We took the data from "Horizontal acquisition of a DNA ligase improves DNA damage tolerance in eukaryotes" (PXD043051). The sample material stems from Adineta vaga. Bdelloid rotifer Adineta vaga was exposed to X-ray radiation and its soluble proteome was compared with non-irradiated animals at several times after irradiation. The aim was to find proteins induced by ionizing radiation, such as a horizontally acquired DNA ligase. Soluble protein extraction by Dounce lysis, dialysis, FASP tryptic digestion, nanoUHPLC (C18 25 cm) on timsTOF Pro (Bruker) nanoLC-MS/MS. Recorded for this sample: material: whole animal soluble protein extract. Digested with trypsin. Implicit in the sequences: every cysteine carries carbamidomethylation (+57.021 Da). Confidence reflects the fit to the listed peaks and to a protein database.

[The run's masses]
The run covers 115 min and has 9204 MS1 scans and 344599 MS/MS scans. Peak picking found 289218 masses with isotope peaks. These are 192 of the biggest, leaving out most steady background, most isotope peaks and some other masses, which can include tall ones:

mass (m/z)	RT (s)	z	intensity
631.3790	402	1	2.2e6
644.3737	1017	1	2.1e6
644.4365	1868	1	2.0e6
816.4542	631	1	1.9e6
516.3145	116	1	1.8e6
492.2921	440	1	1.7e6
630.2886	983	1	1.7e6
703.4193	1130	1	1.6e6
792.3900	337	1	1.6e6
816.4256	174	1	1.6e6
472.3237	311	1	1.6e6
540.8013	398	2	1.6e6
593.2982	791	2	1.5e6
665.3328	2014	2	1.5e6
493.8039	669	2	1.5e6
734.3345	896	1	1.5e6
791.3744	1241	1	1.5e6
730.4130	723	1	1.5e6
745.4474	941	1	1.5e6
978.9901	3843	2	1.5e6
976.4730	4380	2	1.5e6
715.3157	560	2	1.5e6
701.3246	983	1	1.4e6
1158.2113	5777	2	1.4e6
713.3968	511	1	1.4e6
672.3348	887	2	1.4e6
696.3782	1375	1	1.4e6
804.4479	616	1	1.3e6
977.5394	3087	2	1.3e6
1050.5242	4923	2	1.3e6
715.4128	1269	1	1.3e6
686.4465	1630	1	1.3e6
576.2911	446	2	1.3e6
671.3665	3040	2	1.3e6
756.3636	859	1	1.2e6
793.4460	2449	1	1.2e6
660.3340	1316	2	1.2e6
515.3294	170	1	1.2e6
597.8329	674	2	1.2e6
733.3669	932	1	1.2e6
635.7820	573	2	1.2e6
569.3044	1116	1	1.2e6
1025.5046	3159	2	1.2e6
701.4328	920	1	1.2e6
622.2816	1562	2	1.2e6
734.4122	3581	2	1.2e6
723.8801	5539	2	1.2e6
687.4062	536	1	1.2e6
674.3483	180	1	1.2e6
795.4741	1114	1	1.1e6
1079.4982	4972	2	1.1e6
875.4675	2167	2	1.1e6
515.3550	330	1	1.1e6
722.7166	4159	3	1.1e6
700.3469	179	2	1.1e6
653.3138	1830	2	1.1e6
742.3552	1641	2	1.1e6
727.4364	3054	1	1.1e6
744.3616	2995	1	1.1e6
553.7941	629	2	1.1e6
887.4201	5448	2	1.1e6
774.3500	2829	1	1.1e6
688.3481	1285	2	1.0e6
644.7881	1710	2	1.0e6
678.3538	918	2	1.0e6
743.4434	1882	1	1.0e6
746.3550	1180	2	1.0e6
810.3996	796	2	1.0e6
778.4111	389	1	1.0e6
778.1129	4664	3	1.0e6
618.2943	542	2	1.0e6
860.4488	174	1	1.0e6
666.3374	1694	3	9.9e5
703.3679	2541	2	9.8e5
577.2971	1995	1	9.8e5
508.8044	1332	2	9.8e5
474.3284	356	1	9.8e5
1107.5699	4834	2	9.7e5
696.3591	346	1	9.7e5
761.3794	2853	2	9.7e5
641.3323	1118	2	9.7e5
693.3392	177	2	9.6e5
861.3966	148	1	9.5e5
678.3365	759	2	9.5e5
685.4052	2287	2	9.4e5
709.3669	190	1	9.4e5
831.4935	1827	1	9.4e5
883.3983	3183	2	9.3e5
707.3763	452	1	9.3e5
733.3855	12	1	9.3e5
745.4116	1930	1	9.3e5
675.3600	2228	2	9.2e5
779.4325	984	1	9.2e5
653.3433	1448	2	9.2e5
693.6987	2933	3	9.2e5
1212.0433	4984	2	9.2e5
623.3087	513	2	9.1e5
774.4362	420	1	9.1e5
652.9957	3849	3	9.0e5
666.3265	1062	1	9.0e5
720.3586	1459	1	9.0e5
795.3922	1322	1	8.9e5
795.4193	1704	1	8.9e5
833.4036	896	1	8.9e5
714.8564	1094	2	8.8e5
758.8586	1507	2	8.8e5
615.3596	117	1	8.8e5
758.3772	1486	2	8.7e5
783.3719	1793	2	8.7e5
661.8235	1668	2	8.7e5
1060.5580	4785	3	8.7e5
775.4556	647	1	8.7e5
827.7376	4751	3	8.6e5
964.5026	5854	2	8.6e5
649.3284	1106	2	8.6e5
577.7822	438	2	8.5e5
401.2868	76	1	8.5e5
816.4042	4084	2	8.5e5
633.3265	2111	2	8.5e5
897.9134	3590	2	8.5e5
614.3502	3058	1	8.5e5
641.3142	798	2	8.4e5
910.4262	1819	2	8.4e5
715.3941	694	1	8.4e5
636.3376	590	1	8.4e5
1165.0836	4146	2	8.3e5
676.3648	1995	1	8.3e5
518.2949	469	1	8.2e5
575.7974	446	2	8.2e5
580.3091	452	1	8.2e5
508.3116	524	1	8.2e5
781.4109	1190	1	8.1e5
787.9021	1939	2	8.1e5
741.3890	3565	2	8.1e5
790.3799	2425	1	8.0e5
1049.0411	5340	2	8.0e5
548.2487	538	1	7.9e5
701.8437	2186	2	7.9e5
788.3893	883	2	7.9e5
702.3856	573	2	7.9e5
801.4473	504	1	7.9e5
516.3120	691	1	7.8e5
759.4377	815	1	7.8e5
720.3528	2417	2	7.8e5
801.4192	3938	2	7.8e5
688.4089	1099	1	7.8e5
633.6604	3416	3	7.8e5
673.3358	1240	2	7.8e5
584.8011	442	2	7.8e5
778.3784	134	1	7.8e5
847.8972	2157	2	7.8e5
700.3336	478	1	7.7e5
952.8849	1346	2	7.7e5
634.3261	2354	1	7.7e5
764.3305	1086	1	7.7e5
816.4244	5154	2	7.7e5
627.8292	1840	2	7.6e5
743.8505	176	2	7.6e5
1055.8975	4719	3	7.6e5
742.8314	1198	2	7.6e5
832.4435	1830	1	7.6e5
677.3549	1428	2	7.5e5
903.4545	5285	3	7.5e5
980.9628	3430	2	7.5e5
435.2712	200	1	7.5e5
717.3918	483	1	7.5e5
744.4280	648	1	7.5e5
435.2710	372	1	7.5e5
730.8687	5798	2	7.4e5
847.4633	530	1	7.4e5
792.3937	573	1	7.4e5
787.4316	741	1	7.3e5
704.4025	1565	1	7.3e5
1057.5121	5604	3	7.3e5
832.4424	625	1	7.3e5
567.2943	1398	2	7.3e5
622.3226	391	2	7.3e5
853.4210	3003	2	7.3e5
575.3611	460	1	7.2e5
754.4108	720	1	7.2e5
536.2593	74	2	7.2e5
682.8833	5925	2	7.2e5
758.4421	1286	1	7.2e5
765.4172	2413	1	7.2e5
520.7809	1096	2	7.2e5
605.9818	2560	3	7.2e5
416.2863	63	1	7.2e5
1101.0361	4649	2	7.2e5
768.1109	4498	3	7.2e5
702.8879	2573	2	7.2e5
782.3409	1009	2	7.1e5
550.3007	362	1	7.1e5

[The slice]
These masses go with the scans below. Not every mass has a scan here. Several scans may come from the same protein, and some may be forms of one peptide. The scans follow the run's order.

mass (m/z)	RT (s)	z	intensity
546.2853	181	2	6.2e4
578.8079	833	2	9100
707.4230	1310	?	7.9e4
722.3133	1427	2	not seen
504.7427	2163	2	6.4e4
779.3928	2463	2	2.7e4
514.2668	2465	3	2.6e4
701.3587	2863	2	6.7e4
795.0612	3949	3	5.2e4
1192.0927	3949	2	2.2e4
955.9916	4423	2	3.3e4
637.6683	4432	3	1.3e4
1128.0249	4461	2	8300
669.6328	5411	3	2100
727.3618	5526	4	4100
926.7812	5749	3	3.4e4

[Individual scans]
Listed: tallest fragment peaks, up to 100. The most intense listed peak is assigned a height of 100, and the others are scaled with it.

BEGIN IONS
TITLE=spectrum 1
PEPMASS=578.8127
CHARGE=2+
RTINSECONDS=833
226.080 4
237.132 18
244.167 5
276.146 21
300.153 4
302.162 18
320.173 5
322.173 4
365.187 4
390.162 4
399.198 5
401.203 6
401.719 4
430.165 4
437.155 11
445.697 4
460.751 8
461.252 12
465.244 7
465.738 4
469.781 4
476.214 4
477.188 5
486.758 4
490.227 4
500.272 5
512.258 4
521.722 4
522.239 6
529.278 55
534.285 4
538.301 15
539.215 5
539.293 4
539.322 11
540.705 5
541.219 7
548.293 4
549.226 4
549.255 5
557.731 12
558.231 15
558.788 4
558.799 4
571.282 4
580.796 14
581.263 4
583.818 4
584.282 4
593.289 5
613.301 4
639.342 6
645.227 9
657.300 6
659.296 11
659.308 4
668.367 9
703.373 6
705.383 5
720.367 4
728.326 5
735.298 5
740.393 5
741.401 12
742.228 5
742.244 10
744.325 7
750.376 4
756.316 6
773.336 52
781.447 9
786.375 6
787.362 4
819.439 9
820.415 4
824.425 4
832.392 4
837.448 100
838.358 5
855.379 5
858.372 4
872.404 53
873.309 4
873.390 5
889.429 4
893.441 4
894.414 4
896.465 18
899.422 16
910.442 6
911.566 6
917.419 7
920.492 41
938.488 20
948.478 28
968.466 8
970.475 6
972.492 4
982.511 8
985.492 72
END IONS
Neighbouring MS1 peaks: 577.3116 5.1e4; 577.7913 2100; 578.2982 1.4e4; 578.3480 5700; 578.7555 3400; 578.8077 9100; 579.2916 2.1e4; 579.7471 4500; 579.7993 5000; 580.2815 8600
Assignment: VHT[Dehydrated]PTTTVYR [0.90]
Source protein: threonine--tRNA ligase (XAT740_LOCUS24591, A0A814XQF4, Adineta ricciae)
Peak identities: 237.132 (b2); 302.162 (b3-H2O); 320.173 (b3); 401.203 (int(PTTT)); 460.751 (y8 2+); 500.272 (int(PTTTV)); 529.278 (y9 2+); 538.301 (y4); 639.342 (y5); 720.367 (b7); 740.393 (y6); 819.439 (b8); 820.415 (y7-NH3); 837.448 (y7); 920.492 (y8); 982.511 (b9)

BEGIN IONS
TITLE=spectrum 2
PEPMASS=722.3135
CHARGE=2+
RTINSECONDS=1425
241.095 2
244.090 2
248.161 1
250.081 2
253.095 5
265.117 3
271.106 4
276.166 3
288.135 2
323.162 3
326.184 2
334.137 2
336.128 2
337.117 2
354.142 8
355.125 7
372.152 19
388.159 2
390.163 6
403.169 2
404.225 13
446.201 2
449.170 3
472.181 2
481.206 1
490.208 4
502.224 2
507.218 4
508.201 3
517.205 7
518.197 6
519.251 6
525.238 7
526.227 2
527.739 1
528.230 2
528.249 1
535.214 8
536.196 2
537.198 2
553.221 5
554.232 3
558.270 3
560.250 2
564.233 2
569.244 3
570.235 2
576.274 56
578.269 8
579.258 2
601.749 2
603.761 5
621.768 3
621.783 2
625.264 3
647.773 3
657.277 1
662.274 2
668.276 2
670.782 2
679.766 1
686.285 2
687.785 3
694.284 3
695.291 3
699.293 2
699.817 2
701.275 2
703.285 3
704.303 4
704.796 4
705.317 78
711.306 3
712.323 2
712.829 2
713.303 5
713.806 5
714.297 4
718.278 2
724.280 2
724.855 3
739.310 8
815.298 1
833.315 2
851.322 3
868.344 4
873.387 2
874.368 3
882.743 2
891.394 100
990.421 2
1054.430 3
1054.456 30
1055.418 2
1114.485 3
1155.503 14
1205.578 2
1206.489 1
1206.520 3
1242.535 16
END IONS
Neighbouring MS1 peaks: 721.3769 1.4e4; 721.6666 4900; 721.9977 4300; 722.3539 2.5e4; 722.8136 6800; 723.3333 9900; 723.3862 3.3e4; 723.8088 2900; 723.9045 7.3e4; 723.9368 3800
Assignment: NSSTYWEGDQTR [0.99]
Source protein: threonine--tRNA ligase (XAT740_LOCUS24591, A0A814XQF4, Adineta ricciae)
Peak identities: 244.090 (int(DQ)); 265.117 (int(TY)); 271.106 (b3-H2O); 276.166 (y2); 372.152 (b4-H2O); 390.163 (b4); 404.225 (y3); 446.201 (y7 2+); 502.224 (y4-NH3); 519.251 (y4); 527.739 (y8 2+); 535.214 (b5-H2O); 536.196 (b5-NH3); 553.221 (b5); 569.244 (y9-H2O 2+); 576.274 (y5); 621.768 (y10 2+); 705.317 (y6); 711.306 (a6); 713.303 (prec-H2O 2+); 713.806 (prec-H2O 2+ M+1); 739.310 (b6); 851.322 (b7-NH3); 868.344 (b7); 873.387 (y7-H2O); 874.368 (y7-NH3); 891.394 (y7); 1054.456 (y8); 1155.503 (y9); 1242.535 (y10)

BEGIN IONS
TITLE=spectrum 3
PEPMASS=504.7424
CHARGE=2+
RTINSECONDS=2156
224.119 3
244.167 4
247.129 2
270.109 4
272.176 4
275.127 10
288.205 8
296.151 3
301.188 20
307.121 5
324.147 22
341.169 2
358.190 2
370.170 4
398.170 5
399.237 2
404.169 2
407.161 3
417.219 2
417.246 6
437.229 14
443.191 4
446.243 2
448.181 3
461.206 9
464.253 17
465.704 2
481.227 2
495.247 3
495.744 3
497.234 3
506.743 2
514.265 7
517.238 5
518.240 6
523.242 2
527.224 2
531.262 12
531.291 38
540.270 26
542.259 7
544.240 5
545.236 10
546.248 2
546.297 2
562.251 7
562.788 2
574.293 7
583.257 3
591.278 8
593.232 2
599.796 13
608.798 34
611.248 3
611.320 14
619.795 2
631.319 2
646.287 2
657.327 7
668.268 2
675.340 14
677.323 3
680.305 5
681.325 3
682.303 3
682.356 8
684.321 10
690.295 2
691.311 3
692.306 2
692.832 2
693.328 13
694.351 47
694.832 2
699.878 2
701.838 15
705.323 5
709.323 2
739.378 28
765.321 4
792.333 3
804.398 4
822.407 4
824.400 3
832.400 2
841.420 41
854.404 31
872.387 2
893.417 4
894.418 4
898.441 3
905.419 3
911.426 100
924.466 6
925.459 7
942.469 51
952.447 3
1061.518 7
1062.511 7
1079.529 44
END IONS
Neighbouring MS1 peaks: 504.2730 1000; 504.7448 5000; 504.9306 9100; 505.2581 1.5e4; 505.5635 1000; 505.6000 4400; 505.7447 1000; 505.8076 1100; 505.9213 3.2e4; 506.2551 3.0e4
Assignment: PGDGAFYGPK [0.99]
Source protein: threonine--tRNA ligase (XAT740_LOCUS24591, A0A814XQF4, Adineta ricciae)
Peak identities: 244.167 (y2); 270.109 (b3); 301.188 (y3); 370.170 (a5); 398.170 (b5); 446.243 (y4-H2O); 464.253 (y4); 495.744 (prec-H2O 2+); 517.238 (a6); 527.224 (b6-H2O); 545.236 (b6); 611.320 (y5); 682.356 (y6); 690.295 (b7-H2O); 739.378 (y7); 765.321 (b8); 854.404 (y8); 893.417 (y9-H2O); 894.418 (y9-H2O M+1); 911.426 (y9)

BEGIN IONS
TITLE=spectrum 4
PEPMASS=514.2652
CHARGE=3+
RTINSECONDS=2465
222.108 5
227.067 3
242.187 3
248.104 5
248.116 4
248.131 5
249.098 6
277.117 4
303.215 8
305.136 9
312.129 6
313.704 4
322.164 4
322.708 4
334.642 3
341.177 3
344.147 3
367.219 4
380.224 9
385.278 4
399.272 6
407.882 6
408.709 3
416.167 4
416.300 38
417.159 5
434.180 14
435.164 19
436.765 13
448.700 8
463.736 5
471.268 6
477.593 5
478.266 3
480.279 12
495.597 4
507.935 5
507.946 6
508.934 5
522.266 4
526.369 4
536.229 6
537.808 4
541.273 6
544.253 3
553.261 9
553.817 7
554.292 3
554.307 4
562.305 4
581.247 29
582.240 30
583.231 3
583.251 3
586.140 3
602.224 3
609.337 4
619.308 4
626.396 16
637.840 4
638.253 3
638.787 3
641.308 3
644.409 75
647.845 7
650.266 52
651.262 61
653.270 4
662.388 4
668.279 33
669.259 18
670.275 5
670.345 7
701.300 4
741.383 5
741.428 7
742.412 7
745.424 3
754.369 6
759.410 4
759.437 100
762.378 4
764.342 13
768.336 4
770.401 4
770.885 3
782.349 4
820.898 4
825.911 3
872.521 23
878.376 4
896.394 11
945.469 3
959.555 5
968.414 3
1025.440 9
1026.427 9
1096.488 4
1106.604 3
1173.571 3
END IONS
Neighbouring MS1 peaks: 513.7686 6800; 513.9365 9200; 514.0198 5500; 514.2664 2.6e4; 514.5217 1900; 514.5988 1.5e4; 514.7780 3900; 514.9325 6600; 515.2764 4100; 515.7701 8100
Assignment: [Gln->pyro-Glu]-QHGEFSIDEVIKR [0.99]
Source protein: threonine--tRNA ligase (XAT740_LOCUS24591, A0A814XQF4, Adineta ricciae)
Peak identities: 242.187 (int(IK)); 249.098 (b2); 277.117 (int(EF)); 303.215 (y2); 313.704 (y5-H2O 2+); 322.708 (y5 2+); 344.147 (int(DEV)); 380.224 (y6 2+); 399.272 (y3-NH3); 416.300 (y3); 435.164 (b4); 436.765 (y7 2+); 480.279 (y8 2+); 553.817 (y9 2+); 582.240 (b5); 609.337 (y10-H2O 2+); 626.396 (y5-H2O); 637.840 (y11-H2O 2+); 644.409 (y5); 651.262 (b6-H2O); 669.259 (b6); 741.428 (y6-H2O); 742.412 (y6-NH3); 759.437 (y6); 764.342 (b7-H2O); 782.349 (b7); 872.521 (y7); 959.555 (y8); 1026.427 (b9)

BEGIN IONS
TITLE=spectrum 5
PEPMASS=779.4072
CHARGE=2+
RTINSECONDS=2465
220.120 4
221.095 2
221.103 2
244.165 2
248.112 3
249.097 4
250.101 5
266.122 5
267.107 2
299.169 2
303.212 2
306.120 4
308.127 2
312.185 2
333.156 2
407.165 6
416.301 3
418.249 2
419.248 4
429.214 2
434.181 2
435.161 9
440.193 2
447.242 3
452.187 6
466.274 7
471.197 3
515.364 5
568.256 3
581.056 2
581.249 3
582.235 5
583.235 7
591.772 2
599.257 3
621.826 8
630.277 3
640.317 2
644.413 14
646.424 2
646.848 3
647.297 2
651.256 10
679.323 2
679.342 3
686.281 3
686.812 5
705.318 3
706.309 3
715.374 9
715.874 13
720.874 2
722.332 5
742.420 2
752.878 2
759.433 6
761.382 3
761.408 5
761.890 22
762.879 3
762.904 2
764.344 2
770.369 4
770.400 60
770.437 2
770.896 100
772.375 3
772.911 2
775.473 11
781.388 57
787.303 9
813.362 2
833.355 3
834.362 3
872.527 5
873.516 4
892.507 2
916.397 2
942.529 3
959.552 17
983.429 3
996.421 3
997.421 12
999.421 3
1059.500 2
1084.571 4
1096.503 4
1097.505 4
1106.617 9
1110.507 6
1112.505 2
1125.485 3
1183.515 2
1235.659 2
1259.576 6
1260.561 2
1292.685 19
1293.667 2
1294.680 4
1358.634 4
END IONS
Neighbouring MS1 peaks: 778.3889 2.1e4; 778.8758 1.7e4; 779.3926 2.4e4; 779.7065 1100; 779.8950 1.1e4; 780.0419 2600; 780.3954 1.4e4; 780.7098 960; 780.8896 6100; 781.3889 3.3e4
Against scan 4, the neutral mass is about 17.03 Da heavier. The peaks in common include scan 4's y2, y3, y5, y6, y7 and y8. Moved by the same mass: that scan's b2 to 266.122, b4 to 452.187, b5 to 599.257, b6 to 686.281.
Assignment: QHGEFSIDEVIKR [0.99]
Source protein: threonine--tRNA ligase (XAT740_LOCUS24591, A0A814XQF4, Adineta ricciae)
Peak identities: 248.112 (b2-H2O); 249.097 (b2-NH3); 266.122 (b2); 303.212 (y2); 306.120 (b3-NH3); 416.301 (y3); 434.181 (b4-H2O); 435.161 (b4-NH3); 452.187 (b4); 471.197 (int(HGEF)); 515.364 (y4); 581.249 (b5-H2O); 582.235 (b5-NH3); 599.257 (b5); 644.413 (y5); 646.848 (y11 2+); 686.281 (b6); 715.374 (y12 2+); 715.874 (y12 2+ M+1); 742.420 (y6-NH3); 759.433 (y6); 770.400 (prec-H2O 2+); 770.896 (prec-NH3 2+); 872.527 (y7); 942.529 (y8-NH3); 959.552 (y8); 1106.617 (y9); 1125.485 (b10-NH3); 1235.659 (y10); 1292.685 (y11)

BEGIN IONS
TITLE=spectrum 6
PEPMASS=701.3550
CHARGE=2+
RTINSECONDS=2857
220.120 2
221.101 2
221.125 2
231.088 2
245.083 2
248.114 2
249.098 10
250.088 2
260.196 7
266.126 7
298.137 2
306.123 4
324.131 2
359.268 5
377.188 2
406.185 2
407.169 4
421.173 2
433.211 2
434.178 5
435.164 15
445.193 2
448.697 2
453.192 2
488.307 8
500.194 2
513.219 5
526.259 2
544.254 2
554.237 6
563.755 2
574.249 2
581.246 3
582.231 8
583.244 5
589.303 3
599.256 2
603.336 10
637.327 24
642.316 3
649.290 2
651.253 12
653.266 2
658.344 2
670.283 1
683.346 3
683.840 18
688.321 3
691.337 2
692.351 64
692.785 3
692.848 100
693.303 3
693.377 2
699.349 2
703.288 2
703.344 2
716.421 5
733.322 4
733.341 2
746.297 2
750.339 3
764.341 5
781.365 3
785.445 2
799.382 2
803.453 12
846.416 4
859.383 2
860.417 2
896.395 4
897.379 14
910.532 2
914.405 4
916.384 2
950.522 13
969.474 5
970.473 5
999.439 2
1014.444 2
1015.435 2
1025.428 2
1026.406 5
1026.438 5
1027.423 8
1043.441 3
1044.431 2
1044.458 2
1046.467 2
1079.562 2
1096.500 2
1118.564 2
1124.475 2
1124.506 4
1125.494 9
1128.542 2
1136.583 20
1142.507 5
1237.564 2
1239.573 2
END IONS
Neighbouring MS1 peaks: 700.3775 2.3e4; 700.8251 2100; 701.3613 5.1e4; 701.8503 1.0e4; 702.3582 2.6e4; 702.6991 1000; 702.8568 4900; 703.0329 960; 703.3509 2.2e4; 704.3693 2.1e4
Against scan 5, the neutral mass is about 156.10 Da lighter. Recurring here: scan 5's b2 and b5. Shifted by that mass: scan 5's y3 to 260.196 (y2 here), y4 to 359.268 (y3 here), y5 to 488.307 (y4 here), y6 to 603.336 (y5 here), y7 to 716.421 (y6 here).
Assignment: QHGEFSIDEVIK [0.99]
Source protein: threonine--tRNA ligase (XAT740_LOCUS24591, A0A814XQF4, Adineta ricciae)
Peak identities: 248.114 (b2-H2O); 249.098 (b2-NH3); 260.196 (y2); 266.126 (b2); 306.123 (b3-NH3); 324.131 (int(HGE)); 359.268 (y3); 421.173 (int(GEFS)); 434.178 (b4-H2O); 435.164 (b4-NH3); 445.193 (int(SIDE)); 448.697 (b8-H2O 2+); 488.307 (y4); 513.219 (b9-H2O 2+); 581.246 (b5-H2O); 582.231 (b5-NH3); 599.256 (b5); 603.336 (y5); 637.327 (y11 2+); 692.351 (prec-H2O 2+); 692.848 (prec-NH3 2+); 716.421 (y6); 781.365 (b7-H2O); 785.445 (y7-H2O); 799.382 (b7); 803.453 (y7); 896.395 (b8-H2O); 897.379 (b8-NH3); 914.405 (b8); 950.522 (y8); 1025.428 (b9-H2O); 1026.406 (b9-NH3); 1043.441 (b9); 1079.562 (y9); 1118.564 (y10-H2O); 1124.506 (b10-H2O); 1125.494 (b10-NH3); 1136.583 (y10); 1142.507 (b10)

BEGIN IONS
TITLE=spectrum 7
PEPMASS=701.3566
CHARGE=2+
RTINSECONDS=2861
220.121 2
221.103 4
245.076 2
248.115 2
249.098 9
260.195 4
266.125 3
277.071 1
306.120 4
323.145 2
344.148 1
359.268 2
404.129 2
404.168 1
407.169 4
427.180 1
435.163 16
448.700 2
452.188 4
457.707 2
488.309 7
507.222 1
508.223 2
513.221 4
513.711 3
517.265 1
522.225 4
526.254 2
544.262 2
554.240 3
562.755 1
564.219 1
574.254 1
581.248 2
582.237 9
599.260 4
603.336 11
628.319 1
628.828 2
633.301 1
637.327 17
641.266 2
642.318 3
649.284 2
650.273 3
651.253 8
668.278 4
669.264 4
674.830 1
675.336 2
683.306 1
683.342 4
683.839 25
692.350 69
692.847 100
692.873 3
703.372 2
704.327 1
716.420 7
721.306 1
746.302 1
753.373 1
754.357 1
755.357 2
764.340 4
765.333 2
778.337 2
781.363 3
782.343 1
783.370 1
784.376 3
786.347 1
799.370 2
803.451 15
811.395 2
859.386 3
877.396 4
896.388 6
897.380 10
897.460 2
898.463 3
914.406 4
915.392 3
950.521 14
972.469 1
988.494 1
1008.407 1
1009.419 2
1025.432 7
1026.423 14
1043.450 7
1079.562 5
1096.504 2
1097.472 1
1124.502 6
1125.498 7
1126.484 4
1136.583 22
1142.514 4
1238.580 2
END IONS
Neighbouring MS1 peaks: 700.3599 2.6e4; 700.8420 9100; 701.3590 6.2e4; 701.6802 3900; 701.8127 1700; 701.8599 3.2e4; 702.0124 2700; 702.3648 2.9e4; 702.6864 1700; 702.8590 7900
The same precursor as scan 6 and at about the same time. Recurring here: scan 6's y4, y5, y6, y7, y8, y9, y10 and y11 2+.
Assignment: QHGEFSIDEVIK [0.99]
Source protein: threonine--tRNA ligase (XAT740_LOCUS24591, A0A814XQF4, Adineta ricciae)
Peak identities: 245.076 (int(DE)); 248.115 (b2-H2O); 249.098 (b2-NH3); 260.195 (y2); 266.125 (b2); 306.120 (b3-NH3); 323.145 (b3); 344.148 (int(DEV)); 359.268 (y3); 435.163 (b4-NH3); 448.700 (b8-H2O 2+); 452.188 (b4); 457.707 (b8 2+); 488.309 (y4); 513.221 (b9-H2O 2+); 513.711 (b9-NH3 2+); 522.225 (b9 2+); 562.755 (b10-H2O 2+); 581.248 (b5-H2O); 582.237 (b5-NH3); 599.260 (b5); 603.336 (y5); 628.319 (y11-H2O 2+); 637.327 (y11 2+); 668.278 (b6-H2O); 669.264 (b6-NH3); 692.350 (prec-H2O 2+); 692.847 (prec-NH3 2+); 716.420 (y6); 781.363 (b7-H2O); 782.343 (b7-NH3); 799.370 (b7); 803.451 (y7); 896.388 (b8-H2O); 897.380 (b8-NH3); 914.406 (b8); 950.521 (y8); 1025.432 (b9-H2O); 1026.423 (b9-NH3); 1043.450 (b9); 1079.562 (y9); 1124.502 (b10-H2O); 1125.498 (b10-NH3); 1136.583 (y10); 1142.514 (b10); 1238.580 (b11-NH3)

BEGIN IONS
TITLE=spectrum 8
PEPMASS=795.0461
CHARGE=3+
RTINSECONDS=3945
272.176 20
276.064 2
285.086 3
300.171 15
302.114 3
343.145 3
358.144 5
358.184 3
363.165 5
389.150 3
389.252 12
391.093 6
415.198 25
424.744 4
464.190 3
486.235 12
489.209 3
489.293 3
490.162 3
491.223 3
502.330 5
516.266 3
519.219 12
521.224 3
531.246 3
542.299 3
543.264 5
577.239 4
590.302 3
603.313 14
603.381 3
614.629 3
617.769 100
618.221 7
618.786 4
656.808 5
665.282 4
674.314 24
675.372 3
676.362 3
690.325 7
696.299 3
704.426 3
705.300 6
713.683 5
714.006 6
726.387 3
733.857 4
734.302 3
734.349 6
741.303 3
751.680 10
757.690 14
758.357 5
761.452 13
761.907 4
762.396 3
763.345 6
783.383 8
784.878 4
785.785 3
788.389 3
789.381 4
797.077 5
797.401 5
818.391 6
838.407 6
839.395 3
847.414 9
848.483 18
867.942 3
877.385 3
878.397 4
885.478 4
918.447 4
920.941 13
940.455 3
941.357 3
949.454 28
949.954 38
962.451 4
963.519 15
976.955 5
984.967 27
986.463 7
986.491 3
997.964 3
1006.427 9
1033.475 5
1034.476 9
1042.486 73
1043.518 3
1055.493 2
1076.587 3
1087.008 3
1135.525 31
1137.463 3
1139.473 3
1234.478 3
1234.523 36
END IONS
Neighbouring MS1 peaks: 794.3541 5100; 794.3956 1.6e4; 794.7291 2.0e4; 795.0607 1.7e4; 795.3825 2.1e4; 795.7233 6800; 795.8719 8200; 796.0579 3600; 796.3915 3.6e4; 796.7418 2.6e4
Assignment: IWDAGFQVDCDLDSGTTLNKK [0.99]
Source protein: threonine--tRNA ligase (XAT740_LOCUS24591, A0A814XQF4, Adineta ricciae)
Peak identities: 272.176 (a2); 276.064 (int(DC)); 300.171 (b2); 302.114 (int(WD)); 389.150 (int(CDL)); 389.252 (y3); 391.093 (int(DCD)); 415.198 (b3); 424.744 (y8 2+); 486.235 (b4); 490.162 (int(VDCD)); 502.330 (y4); 543.264 (b5); 603.381 (y5); 690.325 (b6); 704.426 (y6); 733.857 (y13 2+); 761.452 (y7); 783.383 (y14 2+); 789.381 (prec-NH3 3+); 818.391 (b7); 838.407 (y15-H2O 2+); 847.414 (y15 2+); 848.483 (y8); 920.941 (y16 2+); 940.455 (y17-H2O 2+); 949.454 (y17 2+); 949.954 (y17 2+ M+1); 963.519 (y9); 984.967 (y18 2+); 1033.475 (y19-H2O 2+); 1042.486 (y19 2+); 1076.587 (y10); 1135.525 (y20 2+)

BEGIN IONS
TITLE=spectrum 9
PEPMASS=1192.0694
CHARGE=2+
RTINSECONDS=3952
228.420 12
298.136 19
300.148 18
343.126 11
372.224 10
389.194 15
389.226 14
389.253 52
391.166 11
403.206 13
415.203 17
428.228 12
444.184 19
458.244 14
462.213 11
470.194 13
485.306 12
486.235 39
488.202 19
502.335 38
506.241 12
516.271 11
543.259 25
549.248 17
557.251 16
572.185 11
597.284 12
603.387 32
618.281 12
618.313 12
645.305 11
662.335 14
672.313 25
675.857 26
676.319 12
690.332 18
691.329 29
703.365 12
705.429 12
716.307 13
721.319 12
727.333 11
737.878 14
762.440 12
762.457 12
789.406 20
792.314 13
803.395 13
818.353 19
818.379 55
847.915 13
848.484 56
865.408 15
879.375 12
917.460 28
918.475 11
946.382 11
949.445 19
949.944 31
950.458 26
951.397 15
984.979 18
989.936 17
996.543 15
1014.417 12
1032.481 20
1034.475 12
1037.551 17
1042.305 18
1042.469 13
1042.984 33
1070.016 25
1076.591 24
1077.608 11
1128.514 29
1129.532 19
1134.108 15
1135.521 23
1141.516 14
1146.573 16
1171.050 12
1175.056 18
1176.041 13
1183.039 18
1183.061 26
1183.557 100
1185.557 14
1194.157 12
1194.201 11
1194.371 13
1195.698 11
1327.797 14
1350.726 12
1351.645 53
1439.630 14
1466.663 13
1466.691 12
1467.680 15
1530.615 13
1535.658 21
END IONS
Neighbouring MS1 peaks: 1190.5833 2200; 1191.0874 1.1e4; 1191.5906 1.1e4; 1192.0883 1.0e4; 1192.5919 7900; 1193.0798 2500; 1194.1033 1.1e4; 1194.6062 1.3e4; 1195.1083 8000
Same neutral mass as scan 8, in a different charge state and at about the same time. Recurring here: that scan's y4, y5, y8, y10, y17 2+, y18 2+, y19 2+ and y20 2+.
Assignment: IWDAGFQVDCDLDSGTTLNKK [0.99]
Source protein: threonine--tRNA ligase (XAT740_LOCUS24591, A0A814XQF4, Adineta ricciae)
Peak identities: 372.224 (y3-NH3); 389.253 (y3); 415.203 (b3); 458.244 (a4); 485.306 (y4-NH3); 486.235 (b4); 502.335 (y4); 543.259 (b5); 603.387 (y5); 662.335 (a6); 672.313 (b6-H2O); 676.319 (y12 2+); 690.332 (b6); 818.379 (b7); 848.484 (y8); 917.460 (b8); 949.445 (y17 2+); 949.944 (y17 2+ M+1); 984.979 (y18 2+); 1032.481 (b9); 1042.469 (y19 2+); 1076.591 (y10); 1135.521 (y20 2+); 1183.061 (prec-H2O 2+); 1183.557 (prec-NH3 2+); 1351.645 (y12); 1466.691 (y13); 1535.658 (b13)

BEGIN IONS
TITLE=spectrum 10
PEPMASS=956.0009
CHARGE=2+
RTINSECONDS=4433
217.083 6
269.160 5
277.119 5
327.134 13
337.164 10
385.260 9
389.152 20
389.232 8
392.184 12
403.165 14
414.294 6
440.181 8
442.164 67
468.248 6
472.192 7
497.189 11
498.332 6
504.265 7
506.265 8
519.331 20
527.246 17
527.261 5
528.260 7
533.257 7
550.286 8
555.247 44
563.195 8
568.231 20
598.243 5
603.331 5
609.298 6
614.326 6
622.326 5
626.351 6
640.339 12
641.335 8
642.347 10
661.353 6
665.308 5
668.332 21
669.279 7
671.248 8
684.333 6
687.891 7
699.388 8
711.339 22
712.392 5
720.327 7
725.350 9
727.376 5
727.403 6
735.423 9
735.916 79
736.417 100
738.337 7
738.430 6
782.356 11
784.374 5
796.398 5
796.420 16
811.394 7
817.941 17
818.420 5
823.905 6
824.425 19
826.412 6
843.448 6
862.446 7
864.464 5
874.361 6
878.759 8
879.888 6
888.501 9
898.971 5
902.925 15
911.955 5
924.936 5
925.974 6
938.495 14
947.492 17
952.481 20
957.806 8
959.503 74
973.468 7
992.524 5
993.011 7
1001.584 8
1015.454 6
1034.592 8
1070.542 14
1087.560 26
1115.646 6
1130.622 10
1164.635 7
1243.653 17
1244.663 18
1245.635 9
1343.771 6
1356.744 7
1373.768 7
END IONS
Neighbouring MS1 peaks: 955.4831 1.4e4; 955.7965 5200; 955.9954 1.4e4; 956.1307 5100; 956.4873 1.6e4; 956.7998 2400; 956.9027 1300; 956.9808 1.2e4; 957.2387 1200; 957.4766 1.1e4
Assignment: AHQCATIQLDFQLPIR [0.90]
Source protein: threonine--tRNA ligase (XAT740_LOCUS24591, A0A814XQF4, Adineta ricciae)
Peak identities: 337.164 (b3); 385.260 (y3); 497.189 (b4); 498.332 (y4); 568.231 (b5); 669.279 (b6); 699.388 (y12-NH3 2+); 782.356 (b7); 843.448 (y14-NH3 2+); 888.501 (y7); 911.955 (y15-NH3 2+); 947.492 (prec-NH3 2+); 1001.584 (y8); 1343.771 (y11)

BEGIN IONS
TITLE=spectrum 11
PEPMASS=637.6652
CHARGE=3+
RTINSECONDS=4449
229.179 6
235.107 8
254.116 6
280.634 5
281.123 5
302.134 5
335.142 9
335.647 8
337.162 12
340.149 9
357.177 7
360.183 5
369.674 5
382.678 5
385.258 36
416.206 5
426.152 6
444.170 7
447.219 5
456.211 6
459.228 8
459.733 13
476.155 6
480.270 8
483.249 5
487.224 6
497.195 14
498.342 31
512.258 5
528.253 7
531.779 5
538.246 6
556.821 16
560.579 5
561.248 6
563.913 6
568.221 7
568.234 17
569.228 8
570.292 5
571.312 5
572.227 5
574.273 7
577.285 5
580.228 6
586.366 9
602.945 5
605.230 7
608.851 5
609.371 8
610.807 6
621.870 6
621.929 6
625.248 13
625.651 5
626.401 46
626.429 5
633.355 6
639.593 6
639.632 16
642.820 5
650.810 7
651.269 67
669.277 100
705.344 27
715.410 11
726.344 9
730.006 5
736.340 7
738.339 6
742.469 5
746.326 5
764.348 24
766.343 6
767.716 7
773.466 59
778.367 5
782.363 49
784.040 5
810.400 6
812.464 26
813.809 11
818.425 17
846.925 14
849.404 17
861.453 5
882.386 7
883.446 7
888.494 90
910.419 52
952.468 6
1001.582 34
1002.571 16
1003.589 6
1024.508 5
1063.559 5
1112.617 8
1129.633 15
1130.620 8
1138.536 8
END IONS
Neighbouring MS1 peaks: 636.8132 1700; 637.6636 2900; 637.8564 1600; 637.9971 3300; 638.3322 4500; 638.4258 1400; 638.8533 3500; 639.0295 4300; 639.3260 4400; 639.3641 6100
The same neutral mass as scan 10, in a different charge state and at about the same time. The peaks in common include scan 10's b4, b5, b6, b7, y3, y4, y7 and y8.
Assignment: AHQCATIQLDFQLPIR [0.99]
Source protein: threonine--tRNA ligase (XAT740_LOCUS24591, A0A814XQF4, Adineta ricciae)
Peak identities: 335.142 (b6 2+); 337.162 (b3); 357.177 (int(QLD)); 382.678 (b7-H2O 2+); 385.258 (y3); 497.195 (b4); 498.342 (y4); 512.258 (b9 2+); 561.248 (b10-NH3 2+); 568.234 (b5); 609.371 (y5-NH3); 621.870 (y10 2+); 626.401 (y5); 651.269 (b6-H2O); 669.277 (b6); 764.348 (b7-H2O); 773.466 (y6); 782.363 (b7); 888.494 (y7); 910.419 (b8); 1001.582 (y8); 1112.617 (y9-NH3); 1129.633 (y9); 1138.536 (b10)

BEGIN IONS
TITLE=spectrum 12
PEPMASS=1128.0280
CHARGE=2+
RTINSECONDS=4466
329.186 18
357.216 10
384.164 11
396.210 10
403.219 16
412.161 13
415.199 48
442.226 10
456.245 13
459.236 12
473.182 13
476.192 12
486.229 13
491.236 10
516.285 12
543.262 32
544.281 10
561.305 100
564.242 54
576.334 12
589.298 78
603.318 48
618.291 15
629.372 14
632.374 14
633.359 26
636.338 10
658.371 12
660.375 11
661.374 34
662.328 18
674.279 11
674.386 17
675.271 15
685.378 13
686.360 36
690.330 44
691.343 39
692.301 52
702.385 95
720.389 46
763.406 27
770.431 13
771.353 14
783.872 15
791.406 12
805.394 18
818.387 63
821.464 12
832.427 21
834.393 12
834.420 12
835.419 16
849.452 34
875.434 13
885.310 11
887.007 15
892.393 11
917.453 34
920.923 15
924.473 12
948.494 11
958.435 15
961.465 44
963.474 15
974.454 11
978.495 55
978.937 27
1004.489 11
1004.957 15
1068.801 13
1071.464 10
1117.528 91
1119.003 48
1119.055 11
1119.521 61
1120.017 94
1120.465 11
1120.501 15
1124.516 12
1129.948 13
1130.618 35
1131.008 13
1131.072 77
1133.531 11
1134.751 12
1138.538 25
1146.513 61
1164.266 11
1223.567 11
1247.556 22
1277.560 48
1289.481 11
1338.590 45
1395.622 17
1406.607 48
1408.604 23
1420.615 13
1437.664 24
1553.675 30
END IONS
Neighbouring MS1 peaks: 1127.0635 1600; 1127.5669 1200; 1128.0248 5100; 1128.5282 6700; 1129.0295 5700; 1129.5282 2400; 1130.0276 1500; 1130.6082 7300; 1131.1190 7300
Against scan 8, the neutral mass is about 128.08 Da lighter. Recurring here: scan 8's b3, b4, b5, b6 and b7. Shifted by that mass, divided by the ion's charge: scan 8's y10 to 948.494 (y9 here), y18 2+ to 920.923 (y17 2+ here), y20 2+ to 1071.464 (y19 2+ here).
Assignment: IWDAGFQVDCDLDSGTTLNK [0.99]
Source protein: threonine--tRNA ligase (XAT740_LOCUS24591, A0A814XQF4, Adineta ricciae)
Peak identities: 329.186 (int(TLN)); 357.216 (y3-NH3); 415.199 (b3); 486.229 (b4); 543.262 (b5); 576.334 (y5); 633.359 (y6); 662.328 (a6); 690.330 (b6); 702.385 (y7-H2O); 720.389 (y7); 818.387 (b7); 835.419 (y8); 917.453 (b8); 920.923 (y17 2+); 948.494 (y9); 1071.464 (y19 2+); 1119.003 (prec-H2O 2+); 1119.521 (prec-NH3 2+); 1120.017 (prec-NH3 2+ M+1); 1223.567 (y11); 1338.590 (y12); 1420.615 (b12); 1437.664 (y13)

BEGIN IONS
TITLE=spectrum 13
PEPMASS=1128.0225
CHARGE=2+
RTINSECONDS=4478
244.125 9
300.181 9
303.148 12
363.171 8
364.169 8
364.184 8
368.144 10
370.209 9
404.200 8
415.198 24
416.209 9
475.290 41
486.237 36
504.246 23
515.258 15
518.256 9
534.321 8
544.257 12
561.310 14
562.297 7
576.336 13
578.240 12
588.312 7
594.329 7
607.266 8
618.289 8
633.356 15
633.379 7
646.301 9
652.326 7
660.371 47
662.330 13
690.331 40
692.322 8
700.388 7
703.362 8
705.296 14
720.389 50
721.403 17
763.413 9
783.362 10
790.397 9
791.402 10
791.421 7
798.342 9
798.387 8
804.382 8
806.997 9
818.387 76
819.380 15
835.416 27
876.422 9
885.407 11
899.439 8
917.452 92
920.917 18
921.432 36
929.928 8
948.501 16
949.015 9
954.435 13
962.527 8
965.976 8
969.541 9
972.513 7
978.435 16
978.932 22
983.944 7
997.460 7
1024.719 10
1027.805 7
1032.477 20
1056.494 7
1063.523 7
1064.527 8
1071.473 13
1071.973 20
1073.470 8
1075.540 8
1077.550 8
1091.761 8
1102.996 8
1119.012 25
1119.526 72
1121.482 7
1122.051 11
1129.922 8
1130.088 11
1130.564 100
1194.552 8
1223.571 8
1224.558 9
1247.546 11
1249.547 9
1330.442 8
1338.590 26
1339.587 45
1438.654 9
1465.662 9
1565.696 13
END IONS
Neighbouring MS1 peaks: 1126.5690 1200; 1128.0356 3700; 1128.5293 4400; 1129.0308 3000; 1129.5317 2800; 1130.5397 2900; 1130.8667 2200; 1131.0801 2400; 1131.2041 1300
The same precursor as scan 12 and at about the same time. The peaks in common include that scan's y6, y7, y8, y9, y11, y12, y17 2+ and y19 2+.
Assignment: IWDAGFQVDCDLDSGTTLNK [0.99]
Source protein: threonine--tRNA ligase (XAT740_LOCUS24591, A0A814XQF4, Adineta ricciae)
Peak identities: 244.125 (y2-NH3); 415.198 (b3); 475.290 (y4); 486.237 (b4); 576.336 (y5); 633.356 (y6); 662.330 (a6); 690.331 (b6); 703.362 (y7-NH3); 720.389 (y7); 783.362 (y14 2+); 818.387 (b7); 835.416 (y8); 885.407 (y16 2+); 899.439 (b8-H2O); 917.452 (b8); 920.917 (y17 2+); 948.501 (y9); 978.435 (y18 2+); 978.932 (y18 2+ M+1); 1032.477 (b9); 1063.523 (y10); 1064.527 (y10 M+1); 1071.473 (y19 2+); 1071.973 (y19 2+ M+1); 1119.012 (prec-H2O 2+); 1223.571 (y11); 1338.590 (y12); 1565.696 (y14)

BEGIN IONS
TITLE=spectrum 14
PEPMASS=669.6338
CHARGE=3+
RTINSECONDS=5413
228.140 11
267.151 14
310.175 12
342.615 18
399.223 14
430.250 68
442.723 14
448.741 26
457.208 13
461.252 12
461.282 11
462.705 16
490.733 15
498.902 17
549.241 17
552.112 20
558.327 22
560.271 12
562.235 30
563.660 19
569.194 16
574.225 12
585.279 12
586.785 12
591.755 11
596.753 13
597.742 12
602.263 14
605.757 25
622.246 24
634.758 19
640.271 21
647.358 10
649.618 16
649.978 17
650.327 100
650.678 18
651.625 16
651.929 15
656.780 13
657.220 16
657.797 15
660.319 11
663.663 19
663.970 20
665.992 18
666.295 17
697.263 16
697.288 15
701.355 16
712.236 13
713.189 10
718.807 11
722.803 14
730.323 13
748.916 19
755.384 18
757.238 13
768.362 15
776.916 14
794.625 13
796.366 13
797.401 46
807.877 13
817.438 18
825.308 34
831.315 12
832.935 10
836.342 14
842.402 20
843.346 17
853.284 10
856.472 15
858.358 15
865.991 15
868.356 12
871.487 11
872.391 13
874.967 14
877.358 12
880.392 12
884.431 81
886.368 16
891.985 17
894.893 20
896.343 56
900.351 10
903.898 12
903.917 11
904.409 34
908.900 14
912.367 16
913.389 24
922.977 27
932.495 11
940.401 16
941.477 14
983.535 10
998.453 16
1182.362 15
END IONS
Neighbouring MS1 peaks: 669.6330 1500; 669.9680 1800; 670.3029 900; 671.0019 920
Assignment: AESQLEEALNSFGYPWK, carrying a calcium ion in place of two protons (+37.947 Da) at an undetermined site [0.90]
Source protein: threonine--tRNA ligase (XAT740_LOCUS24591, A0A814XQF4, Adineta ricciae)
Peak identities: 430.250 (y3); 442.723 (y7 2+); 490.733 (y8-H2O 2+); 650.327 (y5); 663.970 (prec-NH3 3+); 796.366 (y13 2+); 797.401 (y6); 825.308 (b7); 884.431 (y7); 894.893 (y15-H2O 2+); 896.343 (b8); 903.898 (y15 2+); 998.453 (y8)

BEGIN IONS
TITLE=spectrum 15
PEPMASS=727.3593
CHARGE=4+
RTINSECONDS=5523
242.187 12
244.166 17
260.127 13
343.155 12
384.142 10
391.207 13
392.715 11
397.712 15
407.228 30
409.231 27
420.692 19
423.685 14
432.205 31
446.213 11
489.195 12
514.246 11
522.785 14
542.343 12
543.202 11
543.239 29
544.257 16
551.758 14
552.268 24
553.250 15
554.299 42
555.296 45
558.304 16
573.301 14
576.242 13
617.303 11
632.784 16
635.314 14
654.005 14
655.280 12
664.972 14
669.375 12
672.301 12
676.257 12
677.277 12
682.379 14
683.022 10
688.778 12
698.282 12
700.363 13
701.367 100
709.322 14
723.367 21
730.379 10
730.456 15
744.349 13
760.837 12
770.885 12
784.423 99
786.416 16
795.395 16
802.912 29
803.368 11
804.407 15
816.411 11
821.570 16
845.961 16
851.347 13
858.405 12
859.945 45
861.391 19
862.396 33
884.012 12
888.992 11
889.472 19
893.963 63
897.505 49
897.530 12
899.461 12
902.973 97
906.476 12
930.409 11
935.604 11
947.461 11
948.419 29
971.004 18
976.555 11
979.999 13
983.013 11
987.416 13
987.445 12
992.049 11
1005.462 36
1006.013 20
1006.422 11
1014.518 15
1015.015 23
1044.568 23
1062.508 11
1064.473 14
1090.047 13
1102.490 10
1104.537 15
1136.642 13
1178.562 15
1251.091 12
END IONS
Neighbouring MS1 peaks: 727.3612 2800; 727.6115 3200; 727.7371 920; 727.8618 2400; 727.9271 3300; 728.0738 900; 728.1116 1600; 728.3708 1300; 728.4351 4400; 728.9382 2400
Assignment: KIGLEQDLFFFHELSPGSCFFYPK [0.99]
Source protein: threonine--tRNA ligase (XAT740_LOCUS24591, A0A814XQF4, Adineta ricciae)
Peak identities: 242.187 (b2); 244.166 (y2); 392.715 (b7 2+); 407.228 (y3); 432.205 (int(FFH)); 522.785 (b9 2+); 543.239 (y9-NH3 2+); 551.758 (y9 2+); 554.299 (y4); 555.296 (int(LFFF)); 573.301 (b14 3+); 701.367 (y5); 784.423 (b7); 802.912 (b13 2+); 858.405 (y14 2+); 861.391 (y6); 893.963 (b15-H2O 2+); 897.505 (b8); 902.973 (b15 2+); 930.409 (y7-H2O); 948.419 (y7); 971.004 (b17-H2O 2+); 979.999 (b17 2+); 987.445 (y8-H2O); 1005.462 (y8); 1014.518 (b18-H2O 2+); 1015.015 (b18-NH3 2+); 1044.568 (b9); 1102.490 (y9)

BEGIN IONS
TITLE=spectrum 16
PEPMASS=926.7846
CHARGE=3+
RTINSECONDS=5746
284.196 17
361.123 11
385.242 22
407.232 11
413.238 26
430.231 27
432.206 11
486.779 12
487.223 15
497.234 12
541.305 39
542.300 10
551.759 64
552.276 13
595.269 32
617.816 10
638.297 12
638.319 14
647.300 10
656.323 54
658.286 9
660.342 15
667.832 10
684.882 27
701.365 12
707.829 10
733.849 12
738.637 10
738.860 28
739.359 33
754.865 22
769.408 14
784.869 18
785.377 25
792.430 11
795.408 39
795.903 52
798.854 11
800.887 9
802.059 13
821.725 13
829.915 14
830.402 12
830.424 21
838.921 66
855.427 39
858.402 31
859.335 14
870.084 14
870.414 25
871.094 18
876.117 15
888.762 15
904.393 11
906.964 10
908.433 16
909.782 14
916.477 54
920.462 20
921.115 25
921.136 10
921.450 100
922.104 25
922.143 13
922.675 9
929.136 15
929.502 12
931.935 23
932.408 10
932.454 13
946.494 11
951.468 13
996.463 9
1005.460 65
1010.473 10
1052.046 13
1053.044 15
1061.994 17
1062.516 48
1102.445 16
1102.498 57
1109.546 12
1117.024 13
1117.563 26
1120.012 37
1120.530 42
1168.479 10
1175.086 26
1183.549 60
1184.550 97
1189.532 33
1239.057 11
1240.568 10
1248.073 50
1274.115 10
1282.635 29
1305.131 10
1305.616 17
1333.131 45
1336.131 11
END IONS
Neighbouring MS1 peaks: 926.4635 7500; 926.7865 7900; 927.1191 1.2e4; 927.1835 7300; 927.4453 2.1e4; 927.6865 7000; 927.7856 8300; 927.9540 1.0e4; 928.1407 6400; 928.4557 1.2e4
Compared with scan 15, this peptide measures about 128.08 Da lighter. Shared peaks include scan 15's y3, y5, y8, y9, y9 2+ and y14 2+. Moved by the same mass, divided by the ion's charge: scan 15's b9 to 916.477 (b8 here), b13 2+ to 738.860 (b12 2+ here), b15 2+ to 838.921 (b14 2+ here).
Assignment: IGLEQDLFFFHELSPGSCFFYPK [0.99]
Source protein: threonine--tRNA ligase (XAT740_LOCUS24591, A0A814XQF4, Adineta ricciae)
Peak identities: 284.196 (b3); 385.242 (a4); 407.232 (y3); 413.238 (b4); 432.206 (int(FFH)); 541.305 (b5); 551.759 (y9 2+); 595.269 (y10 2+); 638.319 (b6-H2O); 656.323 (b6); 701.365 (y5); 707.829 (y12-NH3 2+); 738.860 (b12 2+); 739.359 (b12 2+ M+1); 769.408 (b7); 784.869 (y13 2+); 785.377 (y13 2+ M+1); 795.408 (b13 2+); 795.903 (b13 2+ M+1); 829.915 (b14-H2O 2+); 830.402 (b14-NH3 2+); 830.424 (b14-H2O 2+ M+1); 838.921 (b14 2+); 858.402 (y14 2+); 870.084 (y21 3+); 870.414 (y21 3+ M+1); 906.964 (b16-H2O 2+); 916.477 (b8); 921.115 (prec-NH3 3+); 931.935 (y15 2+); 996.463 (y16-H2O 2+); 1005.460 (y8); 1061.994 (y17 2+); 1102.498 (y9); 1183.549 (y19 2+); 1189.532 (y10); 1239.057 (y20-H2O 2+); 1248.073 (y20 2+); 1333.131 (y22 2+)

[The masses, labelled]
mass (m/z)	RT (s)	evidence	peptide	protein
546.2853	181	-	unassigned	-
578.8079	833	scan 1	VHT[Dehydrated]PTTTVYR	threonine--tRNA ligase (A0A814XQF4)
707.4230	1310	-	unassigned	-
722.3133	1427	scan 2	NSSTYWEGDQTR	threonine--tRNA ligase (A0A814XQF4)
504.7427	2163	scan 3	PGDGAFYGPK	threonine--tRNA ligase (A0A814XQF4)
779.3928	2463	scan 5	QHGEFSIDEVIKR	threonine--tRNA ligase (A0A814XQF4)
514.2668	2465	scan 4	[Gln->pyro-Glu]-QHGEFSIDEVIKR	threonine--tRNA ligase (A0A814XQF4)
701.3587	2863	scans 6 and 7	QHGEFSIDEVIK	threonine--tRNA ligase (A0A814XQF4)
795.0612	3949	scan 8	IWDAGFQVDCDLDSGTTLNKK	threonine--tRNA ligase (A0A814XQF4)
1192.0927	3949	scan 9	IWDAGFQVDCDLDSGTTLNKK	threonine--tRNA ligase (A0A814XQF4)
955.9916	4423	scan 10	AHQCATIQLDFQLPIR	threonine--tRNA ligase (A0A814XQF4)
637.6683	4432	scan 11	AHQCATIQLDFQLPIR	threonine--tRNA ligase (A0A814XQF4)
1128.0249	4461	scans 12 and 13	IWDAGFQVDCDLDSGTTLNK	threonine--tRNA ligase (A0A814XQF4)
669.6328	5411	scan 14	AESQLEEALNSFGYPWK, carrying a calcium ion in place of two protons (+37.947 Da) at an undetermined site	threonine--tRNA ligase (A0A814XQF4)
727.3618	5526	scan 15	KIGLEQDLFFFHELSPGSCFFYPK	threonine--tRNA ligase (A0A814XQF4)
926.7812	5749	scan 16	IGLEQDLFFFHELSPGSCFFYPK	threonine--tRNA ligase (A0A814XQF4)

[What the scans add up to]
- Scans 1, 2, 3, 4, 5, 6, 7, 8, 9, 10, 11, 12, 13, 14, 15 and 16: 11 peptides of threonine--tRNA ligase (XAT740_LOCUS24591, A0A814XQF4, Adineta ricciae). These scans cover residues 854-863, 890-901, 935-958, 1125-1141, 1144-1153, 1165-1180, 1251-1271 and 1305-1317 of its 1362 residues.